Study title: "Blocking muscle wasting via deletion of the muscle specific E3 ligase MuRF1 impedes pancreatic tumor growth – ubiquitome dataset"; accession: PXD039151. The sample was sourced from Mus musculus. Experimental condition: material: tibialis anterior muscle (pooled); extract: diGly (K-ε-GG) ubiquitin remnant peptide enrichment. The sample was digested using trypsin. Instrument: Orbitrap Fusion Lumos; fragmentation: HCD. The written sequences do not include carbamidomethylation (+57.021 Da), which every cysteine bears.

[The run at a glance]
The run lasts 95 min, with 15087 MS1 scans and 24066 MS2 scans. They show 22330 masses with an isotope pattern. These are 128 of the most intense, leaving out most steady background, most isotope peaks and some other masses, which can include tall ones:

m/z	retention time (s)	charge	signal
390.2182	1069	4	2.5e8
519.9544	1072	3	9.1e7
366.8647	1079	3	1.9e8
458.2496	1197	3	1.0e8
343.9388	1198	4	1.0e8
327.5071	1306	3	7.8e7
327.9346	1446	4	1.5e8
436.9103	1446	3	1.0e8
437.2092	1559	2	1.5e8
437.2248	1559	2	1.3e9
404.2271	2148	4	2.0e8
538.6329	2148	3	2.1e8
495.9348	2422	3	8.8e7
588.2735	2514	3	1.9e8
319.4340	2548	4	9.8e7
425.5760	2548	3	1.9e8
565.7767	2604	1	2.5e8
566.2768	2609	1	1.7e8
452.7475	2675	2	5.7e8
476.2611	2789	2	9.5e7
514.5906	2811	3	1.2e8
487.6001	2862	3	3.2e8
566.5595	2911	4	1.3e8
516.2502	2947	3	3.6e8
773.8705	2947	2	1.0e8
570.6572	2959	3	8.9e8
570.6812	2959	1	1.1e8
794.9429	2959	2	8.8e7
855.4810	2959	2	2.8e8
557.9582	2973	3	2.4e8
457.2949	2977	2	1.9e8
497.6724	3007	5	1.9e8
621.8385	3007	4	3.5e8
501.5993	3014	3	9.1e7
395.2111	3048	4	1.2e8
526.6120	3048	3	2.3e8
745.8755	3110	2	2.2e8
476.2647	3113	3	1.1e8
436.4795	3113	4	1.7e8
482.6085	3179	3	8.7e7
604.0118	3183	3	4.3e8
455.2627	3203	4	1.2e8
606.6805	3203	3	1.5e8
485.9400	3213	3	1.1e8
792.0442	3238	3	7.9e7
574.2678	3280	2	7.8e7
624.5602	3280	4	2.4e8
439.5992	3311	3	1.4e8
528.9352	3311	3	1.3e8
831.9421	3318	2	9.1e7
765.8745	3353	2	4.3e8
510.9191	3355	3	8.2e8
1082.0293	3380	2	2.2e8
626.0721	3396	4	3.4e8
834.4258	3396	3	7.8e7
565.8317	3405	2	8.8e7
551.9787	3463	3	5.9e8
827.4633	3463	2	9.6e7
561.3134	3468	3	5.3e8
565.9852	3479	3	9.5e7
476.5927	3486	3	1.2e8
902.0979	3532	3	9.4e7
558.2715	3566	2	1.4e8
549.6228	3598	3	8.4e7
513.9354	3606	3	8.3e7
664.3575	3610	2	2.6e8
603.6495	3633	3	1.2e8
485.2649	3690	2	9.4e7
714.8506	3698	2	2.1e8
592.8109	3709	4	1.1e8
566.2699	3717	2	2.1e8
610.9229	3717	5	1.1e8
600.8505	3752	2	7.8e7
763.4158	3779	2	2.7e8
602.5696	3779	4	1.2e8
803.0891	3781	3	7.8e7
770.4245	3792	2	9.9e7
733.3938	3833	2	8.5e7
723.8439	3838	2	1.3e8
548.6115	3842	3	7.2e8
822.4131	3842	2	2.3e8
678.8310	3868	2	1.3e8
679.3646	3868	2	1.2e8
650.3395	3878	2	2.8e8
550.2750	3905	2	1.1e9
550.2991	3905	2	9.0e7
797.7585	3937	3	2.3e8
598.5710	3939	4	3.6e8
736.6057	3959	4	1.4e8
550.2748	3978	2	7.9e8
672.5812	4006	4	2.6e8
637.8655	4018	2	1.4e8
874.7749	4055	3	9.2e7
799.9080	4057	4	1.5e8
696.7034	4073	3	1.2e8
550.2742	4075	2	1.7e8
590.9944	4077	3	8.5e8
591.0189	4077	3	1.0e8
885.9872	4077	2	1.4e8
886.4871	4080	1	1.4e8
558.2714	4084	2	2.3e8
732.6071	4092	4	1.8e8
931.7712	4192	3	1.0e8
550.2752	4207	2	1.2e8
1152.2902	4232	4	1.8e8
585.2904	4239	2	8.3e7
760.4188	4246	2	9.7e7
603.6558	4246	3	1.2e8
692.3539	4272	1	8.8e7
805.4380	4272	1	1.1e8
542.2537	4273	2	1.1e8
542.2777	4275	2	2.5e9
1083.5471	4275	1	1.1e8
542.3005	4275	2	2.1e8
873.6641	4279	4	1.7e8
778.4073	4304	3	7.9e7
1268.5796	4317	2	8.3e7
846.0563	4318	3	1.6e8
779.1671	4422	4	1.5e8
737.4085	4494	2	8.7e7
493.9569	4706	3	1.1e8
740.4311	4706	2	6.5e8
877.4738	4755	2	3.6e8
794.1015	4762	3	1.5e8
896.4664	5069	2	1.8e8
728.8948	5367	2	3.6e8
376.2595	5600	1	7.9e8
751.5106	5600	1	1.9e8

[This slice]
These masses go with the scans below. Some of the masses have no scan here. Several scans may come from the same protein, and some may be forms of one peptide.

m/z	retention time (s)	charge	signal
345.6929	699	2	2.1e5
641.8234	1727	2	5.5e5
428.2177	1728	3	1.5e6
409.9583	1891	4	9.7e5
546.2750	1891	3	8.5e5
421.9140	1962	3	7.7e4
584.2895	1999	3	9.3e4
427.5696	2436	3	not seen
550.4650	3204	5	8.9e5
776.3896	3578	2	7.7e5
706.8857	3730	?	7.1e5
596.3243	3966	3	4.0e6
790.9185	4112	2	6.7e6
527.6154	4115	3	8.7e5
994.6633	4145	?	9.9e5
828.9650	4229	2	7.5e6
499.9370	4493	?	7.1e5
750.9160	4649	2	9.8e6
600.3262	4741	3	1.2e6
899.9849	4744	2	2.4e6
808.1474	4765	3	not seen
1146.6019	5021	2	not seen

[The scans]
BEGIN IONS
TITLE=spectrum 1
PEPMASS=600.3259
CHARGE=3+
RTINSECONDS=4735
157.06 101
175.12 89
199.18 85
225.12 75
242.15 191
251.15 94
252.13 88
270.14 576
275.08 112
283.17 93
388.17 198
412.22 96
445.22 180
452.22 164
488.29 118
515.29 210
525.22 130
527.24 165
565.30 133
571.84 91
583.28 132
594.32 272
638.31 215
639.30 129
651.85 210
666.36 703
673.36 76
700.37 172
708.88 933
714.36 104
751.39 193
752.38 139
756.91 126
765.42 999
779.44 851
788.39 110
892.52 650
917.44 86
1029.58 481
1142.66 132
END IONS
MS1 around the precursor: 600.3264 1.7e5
Ion assignments: 157.06 = b1, 175.12 = y1, 242.15 = a2, 251.15 = int(LH), 252.13 = b2-H2O, 270.14 = b2, 275.08 = int(NC), 388.17 = int(LNC), 445.22 = b7-H2O^2+, 452.22 = y3, 515.29 = y8^2+, 525.22 = int(NCLH), 565.30 = y4, 571.84 = y9^2+, 594.32 = p-H2O^3+, 651.85 = y10^2+, 666.36 = y5, 700.37 = y11-NH3^2+, 708.88 = y11^2+, 752.38 = b6-H2O, 756.91 = y12-NH3^2+, 765.42 = y12^2+, 779.44 = y6, 892.52 = y7, 1029.58 = y8, 1142.66 = y9
Peptide candidates:
1. [Formyl]-QLLNCLHIITLYNR (strong)

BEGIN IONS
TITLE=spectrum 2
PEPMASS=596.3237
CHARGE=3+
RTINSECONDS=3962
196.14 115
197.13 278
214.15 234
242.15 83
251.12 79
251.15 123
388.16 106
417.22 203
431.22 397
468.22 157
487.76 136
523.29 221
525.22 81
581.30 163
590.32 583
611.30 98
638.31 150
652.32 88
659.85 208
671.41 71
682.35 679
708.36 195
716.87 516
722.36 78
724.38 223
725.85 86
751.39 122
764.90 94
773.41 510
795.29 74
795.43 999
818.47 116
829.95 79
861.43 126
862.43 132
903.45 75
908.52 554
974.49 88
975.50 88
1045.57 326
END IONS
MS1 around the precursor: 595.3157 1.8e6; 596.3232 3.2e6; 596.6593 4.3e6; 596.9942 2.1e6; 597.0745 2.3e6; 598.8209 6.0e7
Ion assignments: no ion series assigned
Peptide candidates: unidentified

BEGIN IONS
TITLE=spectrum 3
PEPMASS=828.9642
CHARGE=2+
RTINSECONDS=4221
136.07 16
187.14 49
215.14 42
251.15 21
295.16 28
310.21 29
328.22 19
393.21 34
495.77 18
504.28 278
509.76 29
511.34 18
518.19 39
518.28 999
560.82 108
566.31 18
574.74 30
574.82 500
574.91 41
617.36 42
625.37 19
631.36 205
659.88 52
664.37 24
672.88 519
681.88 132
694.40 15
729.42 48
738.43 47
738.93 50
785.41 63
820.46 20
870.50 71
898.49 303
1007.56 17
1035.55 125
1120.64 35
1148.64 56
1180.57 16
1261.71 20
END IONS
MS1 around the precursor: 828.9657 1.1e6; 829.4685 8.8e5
Ion assignments: 136.07 = immonium Y, 187.14 = int(IT-CO), 215.14 = int(IT), 251.15 = int(LH), 295.16 = y2, 310.21 = int(IIT-H2O), 328.22 = int(IIT), 393.21 = b6^2+, 509.76 = b8-NH3^2+, 511.34 = b4, 518.28 = b8^2+, 566.31 = b9-NH3^2+, 574.82 = b9^2+, 625.37 = b5, 631.36 = b10^2+, 672.88 = b11-H2O^2+, 681.88 = b11^2+, 729.42 = b12-H2O^2+, 738.43 = b12^2+, 738.93 = b12^2+ M+1, 785.41 = b6, 820.46 = p-NH3^2+, 870.50 = a7, 898.49 = b7, 1007.56 = a8, 1035.55 = b8, 1120.64 = a9, 1148.64 = b9, 1261.71 = b10
Peptide candidates:
1. RQLLNCLHIITLY (very strong)

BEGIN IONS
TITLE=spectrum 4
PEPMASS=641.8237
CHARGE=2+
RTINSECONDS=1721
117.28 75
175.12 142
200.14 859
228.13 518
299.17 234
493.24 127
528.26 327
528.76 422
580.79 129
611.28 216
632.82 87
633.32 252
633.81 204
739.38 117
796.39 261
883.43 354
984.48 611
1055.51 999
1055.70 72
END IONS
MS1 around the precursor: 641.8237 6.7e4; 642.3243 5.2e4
Ion assignments: 175.12 = y1, 200.14 = a2, 228.13 = b2, 299.17 = b3, 528.26 = y10^2+, 528.76 = y10^2+ M+1, 611.28 = y5, 632.82 = p-H2O^2+, 739.38 = y6, 796.39 = y7, 883.43 = y8, 984.48 = y9, 1055.51 = y10
Peptide candidates:
1. NIATSGKFSSDR (very strong)

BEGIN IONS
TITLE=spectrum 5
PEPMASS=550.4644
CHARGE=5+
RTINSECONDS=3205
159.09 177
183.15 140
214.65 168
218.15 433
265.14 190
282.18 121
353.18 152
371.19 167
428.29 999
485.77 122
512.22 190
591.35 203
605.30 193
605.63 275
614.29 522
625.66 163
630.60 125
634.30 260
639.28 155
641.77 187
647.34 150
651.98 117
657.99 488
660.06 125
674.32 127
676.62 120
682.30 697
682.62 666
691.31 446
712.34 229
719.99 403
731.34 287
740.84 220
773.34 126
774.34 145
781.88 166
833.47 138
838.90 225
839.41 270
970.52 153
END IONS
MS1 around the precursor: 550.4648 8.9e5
Ion assignments: 159.09 = immonium W, 214.65 = y4^2+, 218.15 = y2, 282.18 = int(PIA), 353.18 = b3-H2O, 371.19 = b3, 428.29 = y4, 485.77 = y8^2+, 591.35 = y5, 605.30 = y15^3+, 605.63 = y15^3+ M+1, 614.29 = b5, 634.30 = y16^3+, 639.28 = b16^3+, 647.34 = y10^2+, 657.99 = y17^3+, 682.30 = b17^3+, 712.34 = y18^3+, 719.99 = b18^3+, 731.34 = y19^3+, 774.34 = b19^3+, 781.88 = y13^2+, 833.47 = y7, 838.90 = y14^2+, 970.52 = y8
Peptide candidates:
1. [Acetyl]-AKEWGYASHNGPDHWHELYPIAK (very strong)

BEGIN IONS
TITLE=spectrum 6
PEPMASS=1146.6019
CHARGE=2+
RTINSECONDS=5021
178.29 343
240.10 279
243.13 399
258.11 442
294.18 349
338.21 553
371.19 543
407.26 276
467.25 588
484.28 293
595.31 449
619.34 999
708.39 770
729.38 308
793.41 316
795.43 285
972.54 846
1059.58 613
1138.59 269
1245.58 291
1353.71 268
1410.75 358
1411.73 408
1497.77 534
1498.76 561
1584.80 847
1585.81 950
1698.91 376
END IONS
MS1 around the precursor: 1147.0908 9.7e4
Ion assignments: 240.10 = int(EQ-H2O), 243.13 = int(IE), 258.11 = int(EQ), 294.18 = y2, 338.21 = b3, 371.19 = int(IEQ), 407.26 = y3, 467.25 = b4, 595.31 = b5, 619.34 = y5, 708.39 = b6, 729.38 = y6-H2O, 795.43 = b7, 972.54 = y8, 1059.58 = y9, 1353.71 = y11, 1410.75 = y12, 1497.77 = y13, 1584.80 = y14, 1585.81 = y14 M+1
Peptide candidates:
1. [Gln->pyro-Glu]-QIIEQLSSGFFSPKQPDLFK (very strong)

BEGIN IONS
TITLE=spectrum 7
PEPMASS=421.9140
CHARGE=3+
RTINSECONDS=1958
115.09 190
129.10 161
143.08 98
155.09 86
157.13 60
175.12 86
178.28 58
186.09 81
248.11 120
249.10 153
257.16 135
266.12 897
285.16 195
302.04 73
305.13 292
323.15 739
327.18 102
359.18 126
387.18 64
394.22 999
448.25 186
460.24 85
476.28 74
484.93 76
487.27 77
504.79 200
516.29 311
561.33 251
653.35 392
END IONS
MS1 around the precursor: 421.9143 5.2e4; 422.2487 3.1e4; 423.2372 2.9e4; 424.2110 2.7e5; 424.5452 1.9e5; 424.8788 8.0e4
Ion assignments: 115.09 = a2, 143.08 = b2, 175.12 = y1, 285.16 = int(LGN), 327.18 = y6^2+, 448.25 = y7^2+, 504.79 = y8^2+, 516.29 = y5, 561.33 = y9^2+, 653.35 = y6
Peptide candidates:
1. AALLK[GG]HGLGNR (very strong)

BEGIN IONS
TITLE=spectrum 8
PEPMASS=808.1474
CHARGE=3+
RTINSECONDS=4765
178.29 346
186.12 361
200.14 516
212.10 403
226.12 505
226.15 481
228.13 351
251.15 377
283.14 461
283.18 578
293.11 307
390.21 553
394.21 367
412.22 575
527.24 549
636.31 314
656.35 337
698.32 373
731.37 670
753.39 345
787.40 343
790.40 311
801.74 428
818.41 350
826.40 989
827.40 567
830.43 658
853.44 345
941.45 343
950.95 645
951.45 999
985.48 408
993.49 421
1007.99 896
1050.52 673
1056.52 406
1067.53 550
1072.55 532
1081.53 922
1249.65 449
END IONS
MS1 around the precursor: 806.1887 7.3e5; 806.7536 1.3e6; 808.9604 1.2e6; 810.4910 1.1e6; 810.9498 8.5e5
Ion assignments: no ion series assigned
Peptide candidates: unknown

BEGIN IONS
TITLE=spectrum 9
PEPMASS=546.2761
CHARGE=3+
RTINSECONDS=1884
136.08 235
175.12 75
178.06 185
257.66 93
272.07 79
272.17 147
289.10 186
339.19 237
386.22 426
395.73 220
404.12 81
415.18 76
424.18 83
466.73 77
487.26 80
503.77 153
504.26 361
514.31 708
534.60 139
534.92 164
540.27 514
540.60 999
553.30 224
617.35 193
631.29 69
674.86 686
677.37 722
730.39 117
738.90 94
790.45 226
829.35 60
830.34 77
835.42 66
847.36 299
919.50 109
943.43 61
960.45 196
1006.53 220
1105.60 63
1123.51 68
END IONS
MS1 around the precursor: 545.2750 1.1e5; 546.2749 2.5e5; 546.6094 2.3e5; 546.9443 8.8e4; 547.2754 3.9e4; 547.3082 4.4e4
Ion assignments: 136.08 = immonium Y, 175.12 = y1, 257.66 = y4^2+, 272.07 = b2-NH3, 272.17 = y2, 289.10 = b2, 339.19 = y5^2+, 386.22 = y3, 395.73 = y6^2+, 404.12 = b3, 415.18 = b7-H2O^2+, 424.18 = b7^2+, 503.77 = y8^2+, 514.31 = y4, 540.27 = p-H2O^3+, 540.60 = p-NH3^3+, 553.30 = y9^2+, 617.35 = y10^2+, 631.29 = b5, 674.86 = y11^2+, 677.37 = y5, 730.39 = y12-NH3^2+, 738.90 = y12^2+, 790.45 = y6, 829.35 = b7-H2O, 830.34 = b7-NH3, 847.36 = b7, 919.50 = y7, 943.43 = b8-NH3, 960.45 = b8, 1006.53 = y8, 1105.60 = y9, 1123.51 = b9
Peptide candidates:
1. CQDKVSELYKNPR (very strong)

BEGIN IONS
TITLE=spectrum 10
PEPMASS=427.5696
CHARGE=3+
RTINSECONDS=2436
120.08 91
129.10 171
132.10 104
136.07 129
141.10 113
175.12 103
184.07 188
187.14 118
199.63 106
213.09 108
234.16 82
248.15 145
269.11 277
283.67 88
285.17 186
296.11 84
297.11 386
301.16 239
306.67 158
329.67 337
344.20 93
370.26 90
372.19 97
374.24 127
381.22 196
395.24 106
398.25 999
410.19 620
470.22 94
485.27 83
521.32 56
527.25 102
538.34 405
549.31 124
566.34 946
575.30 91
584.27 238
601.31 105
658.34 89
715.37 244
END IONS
Ion assignments: 132.10 = y1, 199.63 = b3^2+, 213.09 = int(PD), 248.15 = b4^2+, 283.67 = b5^2+, 285.17 = b2, 370.26 = a3, 372.19 = int(EK[GG]), 374.24 = y2, 381.22 = b3-NH3, 398.25 = b3, 485.27 = y3-H2O, 538.34 = a5, 549.31 = b5-NH3, 566.34 = b5, 575.30 = b9^2+, 584.27 = int(PDEK[GG]), 715.37 = y5
Peptide candidates:
1. QRLPAPDEK[GG]I (very strong)

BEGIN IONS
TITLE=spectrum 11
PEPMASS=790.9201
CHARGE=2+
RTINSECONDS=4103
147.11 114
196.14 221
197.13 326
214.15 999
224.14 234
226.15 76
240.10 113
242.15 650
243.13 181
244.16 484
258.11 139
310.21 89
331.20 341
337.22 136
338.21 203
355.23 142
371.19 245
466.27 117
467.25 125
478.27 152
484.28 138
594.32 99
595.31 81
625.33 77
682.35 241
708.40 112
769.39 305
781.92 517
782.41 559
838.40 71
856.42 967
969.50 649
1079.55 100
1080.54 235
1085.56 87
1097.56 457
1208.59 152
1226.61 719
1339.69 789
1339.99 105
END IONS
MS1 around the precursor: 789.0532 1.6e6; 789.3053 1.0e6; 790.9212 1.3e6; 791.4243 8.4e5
Ion assignments: 147.11 = y1, 214.15 = a2, 224.14 = b2-H2O, 226.15 = y2-H2O, 240.10 = int(EQ-H2O), 242.15 = b2, 243.13 = int(IE), 244.16 = y2, 258.11 = int(EQ), 331.20 = y3, 337.22 = b3-H2O, 338.21 = b3-NH3, 355.23 = b3, 371.19 = int(IEQ), 466.27 = b4-H2O, 467.25 = b4-NH3, 478.27 = y4, 484.28 = b4, 594.32 = b5-H2O, 595.31 = b5-NH3, 625.33 = y5, 682.35 = y6, 708.40 = b6-NH3, 769.39 = y7, 781.92 = p-H2O^2+, 782.41 = p-NH3^2+, 838.40 = y8-H2O, 856.42 = y8, 969.50 = y9, 1079.55 = y10-H2O, 1080.54 = y10-NH3, 1085.56 = b10-H2O, 1097.56 = y10, 1208.59 = y11-H2O, 1226.61 = y11, 1339.69 = y12
Peptide candidates:
1. QIIEQLSSGFFSPK (very strong)

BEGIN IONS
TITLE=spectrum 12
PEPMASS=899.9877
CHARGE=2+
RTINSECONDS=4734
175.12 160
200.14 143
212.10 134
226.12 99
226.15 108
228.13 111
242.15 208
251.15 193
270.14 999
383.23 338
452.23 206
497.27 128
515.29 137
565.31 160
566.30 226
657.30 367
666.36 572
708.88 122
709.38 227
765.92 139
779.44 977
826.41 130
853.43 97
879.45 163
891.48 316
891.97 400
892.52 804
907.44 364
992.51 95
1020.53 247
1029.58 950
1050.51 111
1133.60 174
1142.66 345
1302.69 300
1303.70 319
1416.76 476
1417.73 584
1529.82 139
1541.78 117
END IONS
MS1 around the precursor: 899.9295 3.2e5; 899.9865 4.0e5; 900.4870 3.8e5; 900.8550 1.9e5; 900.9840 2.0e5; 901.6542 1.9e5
The same neutral mass as scan 1, at another charge and at about the same time. The peaks in common include that scan's y4, y5, y6, y7, y8, y8^2+, y9 and y11^2+.
Ion assignments: 175.12 = y1, 200.14 = int(LN-CO), 228.13 = int(LN), 242.15 = a2, 251.15 = int(LH), 270.14 = b2, 383.23 = b3, 452.23 = y3, 497.27 = b4, 515.29 = y8^2+, 565.31 = y4, 657.30 = b5, 666.36 = y5, 708.88 = y11^2+, 779.44 = y6, 879.45 = a7, 891.48 = p-NH3^2+, 892.52 = y7, 907.44 = b7, 1020.53 = b8, 1029.58 = y8, 1133.60 = b9, 1142.66 = y9, 1302.69 = y10, 1303.70 = y10 M+1, 1416.76 = y11, 1529.82 = y12
Peptide candidates:
1. [Formyl]-QLLNCLHIITLYNR (strong)

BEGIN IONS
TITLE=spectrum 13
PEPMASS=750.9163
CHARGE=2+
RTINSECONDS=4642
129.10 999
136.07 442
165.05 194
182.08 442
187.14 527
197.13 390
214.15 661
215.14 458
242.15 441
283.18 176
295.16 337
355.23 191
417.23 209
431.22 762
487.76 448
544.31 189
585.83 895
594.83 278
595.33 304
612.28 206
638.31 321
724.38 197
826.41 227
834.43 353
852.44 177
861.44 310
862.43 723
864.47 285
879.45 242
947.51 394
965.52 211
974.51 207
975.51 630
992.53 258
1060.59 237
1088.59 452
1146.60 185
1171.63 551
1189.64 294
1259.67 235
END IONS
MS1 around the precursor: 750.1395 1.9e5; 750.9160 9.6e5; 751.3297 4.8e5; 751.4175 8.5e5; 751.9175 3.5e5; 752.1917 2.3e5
Relative to scan 3, the neutral mass is about 156.10 Da lighter. Recurring here: that scan's y2. Shifted by that mass: that scan's b4 to 355.23 (b3 here), b8 to 879.45 (b7 here), b9 to 992.53 (b8 here).
Ion assignments: 136.07 = immonium Y, 182.08 = y1, 187.14 = int(IT-CO), 197.13 = int(IT-H2O), 214.15 = a2, 215.14 = int(IT), 242.15 = b2, 295.16 = y2, 355.23 = b3, 431.22 = b7-H2O^2+, 487.76 = b8-H2O^2+, 544.31 = b9-H2O^2+, 594.83 = b10-H2O^2+, 595.33 = b10-H2O^2+ M+1, 612.28 = b5-NH3, 724.38 = b6-H2O, 861.44 = b7-H2O, 879.45 = b7, 974.51 = b8-H2O, 975.51 = b8-NH3, 992.53 = b8, 1088.59 = b9-NH3, 1146.60 = y9, 1189.64 = b10-NH3, 1259.67 = y10
Peptide candidates:
1. QLLNCLHIITLY (very strong)

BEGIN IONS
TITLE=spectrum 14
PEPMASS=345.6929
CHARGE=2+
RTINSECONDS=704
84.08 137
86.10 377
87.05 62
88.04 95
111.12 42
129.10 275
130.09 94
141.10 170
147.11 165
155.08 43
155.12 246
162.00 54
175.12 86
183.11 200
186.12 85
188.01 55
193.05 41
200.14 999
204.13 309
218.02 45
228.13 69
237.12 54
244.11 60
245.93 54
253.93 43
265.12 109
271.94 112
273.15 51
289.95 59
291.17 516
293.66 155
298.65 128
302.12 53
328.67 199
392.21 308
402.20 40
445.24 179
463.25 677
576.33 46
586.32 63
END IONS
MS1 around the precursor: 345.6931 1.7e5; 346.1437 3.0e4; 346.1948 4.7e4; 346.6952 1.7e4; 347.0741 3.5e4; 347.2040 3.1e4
Against scan 4, the neutral mass is about 592.26 Da lighter. Recurring here: that scan's b2. Shifted by that mass: that scan's y6 to 147.11 (y1 here), y7 to 204.13 (y2 here), y8 to 291.17 (y3 here), y9 to 392.21 (y4 here), y10 to 463.25 (y5 here).
Ion assignments: 84.08 = immonium K-NH3, 86.10 = immonium L/I, 87.05 = a1, 129.10 = y1-H2O, 130.09 = y1-NH3, 147.11 = y1, 186.12 = y2-H2O, 200.14 = a2, 204.13 = y2, 228.13 = b2, 273.15 = y3-H2O, 291.17 = y3, 392.21 = y4, 445.24 = y5-H2O, 463.25 = y5, 576.33 = y6
Peptide candidates:
1. NIATSGK (very strong)

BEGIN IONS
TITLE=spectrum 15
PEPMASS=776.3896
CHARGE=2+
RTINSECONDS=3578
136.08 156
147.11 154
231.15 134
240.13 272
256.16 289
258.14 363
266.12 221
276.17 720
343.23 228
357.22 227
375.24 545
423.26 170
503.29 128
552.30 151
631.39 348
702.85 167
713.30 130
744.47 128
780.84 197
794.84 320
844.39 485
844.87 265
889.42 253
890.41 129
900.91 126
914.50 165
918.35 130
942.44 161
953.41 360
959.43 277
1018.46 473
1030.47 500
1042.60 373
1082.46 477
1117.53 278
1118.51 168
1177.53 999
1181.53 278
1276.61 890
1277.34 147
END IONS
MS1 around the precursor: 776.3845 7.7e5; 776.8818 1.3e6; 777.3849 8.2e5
Ion assignments: 136.08 = immonium Y, 147.11 = y1, 276.17 = b2, 375.24 = b3, 423.26 = y3, 552.30 = y4, 702.85 = y11^2+, 959.43 = y7, 1030.47 = y8, 1177.53 = y9, 1276.61 = y10
Peptide candidates:
1. FKVFADYEEYIK (very strong)
Probably co-isolated: ISGLVEGTM[Oxidation]YYFR [z=2] - 258.14 = b3, 953.41 = y7, 1082.46 = y8, 1181.53 = y9

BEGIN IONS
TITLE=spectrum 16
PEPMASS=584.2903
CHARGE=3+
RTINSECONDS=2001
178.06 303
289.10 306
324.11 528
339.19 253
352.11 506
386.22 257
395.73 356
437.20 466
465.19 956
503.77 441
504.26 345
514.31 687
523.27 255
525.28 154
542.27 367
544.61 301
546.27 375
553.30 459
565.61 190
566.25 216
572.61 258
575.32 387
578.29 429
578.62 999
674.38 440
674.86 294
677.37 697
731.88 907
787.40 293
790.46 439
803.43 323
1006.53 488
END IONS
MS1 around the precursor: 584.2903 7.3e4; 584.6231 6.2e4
Compared with scan 9, the neutral mass is about 114.04 Da heavier. Shared peaks include that scan's y4, y5, y5^2+, y6, y6^2+, y8, y8^2+ and y9^2+. Moved by the same mass, divided by the ion's charge: scan 9's y10^2+ to 674.38, y11^2+ to 731.88.
Ion assignments: 289.10 = b2, 339.19 = y5^2+, 386.22 = y3, 395.73 = y6^2+, 503.77 = y8^2+, 514.31 = y4, 553.30 = y9^2+, 578.29 = p-H2O^3+, 578.62 = p-NH3^3+, 674.38 = y10^2+, 677.37 = y5, 731.88 = y11^2+, 787.40 = y12-NH3^2+, 790.46 = y6, 1006.53 = y8
Peptide candidates:
1. CQDK[GG]VSELYKNPR (very strong)

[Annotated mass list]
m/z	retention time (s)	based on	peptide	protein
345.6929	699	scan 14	NIATSGK	Pygm
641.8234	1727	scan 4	NIATSGKFSSDR	Pygm
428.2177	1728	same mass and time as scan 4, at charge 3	NIATSGKFSSDR	Pygm
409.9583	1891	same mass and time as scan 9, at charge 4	CQDKVSELYKNPR	Pygm
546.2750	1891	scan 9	CQDKVSELYKNPR	Pygm
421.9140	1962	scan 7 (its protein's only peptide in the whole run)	AALLK[GG]HGLGNR	Alad (rests on one peptide)
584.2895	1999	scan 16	CQDK[GG]VSELYKNPR	Pygm
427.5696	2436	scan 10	QRLPAPDEK[GG]I	Pygm
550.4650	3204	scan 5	[Acetyl]-AKEWGYASHNGPDHWHELYPIAK	Ca3
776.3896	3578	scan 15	FKVFADYEEYIK	Pygm
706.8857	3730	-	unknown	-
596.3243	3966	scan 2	unknown	-
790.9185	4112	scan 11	QIIEQLSSGFFSPK	Pygm
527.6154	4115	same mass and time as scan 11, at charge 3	QIIEQLSSGFFSPK	Pygm
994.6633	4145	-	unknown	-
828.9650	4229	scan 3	RQLLNCLHIITLY	Pygm (or a close relative)
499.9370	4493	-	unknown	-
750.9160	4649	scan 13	QLLNCLHIITLY	Pygm (or a close relative)
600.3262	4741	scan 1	[Formyl]-QLLNCLHIITLYNR	Pygm (or a close relative)
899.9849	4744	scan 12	[Formyl]-QLLNCLHIITLYNR	Pygm (or a close relative)
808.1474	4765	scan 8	unknown	-
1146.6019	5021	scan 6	[Gln->pyro-Glu]-QIIEQLSSGFFSPKQPDLFK	Pygm

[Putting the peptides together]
- Scans 1, 3, 4, 6, 9, 10, 11, 12, 13, 14, 15 and 16: 10 peptides of Glycogen phosphorylase, muscle form (Pygm, Q9WUB3). These scans cover residues 576-590, 741-760, 772-796, 805-816 and 833-842 of its 842 residues. 3 of the peptides could also come from a close relative.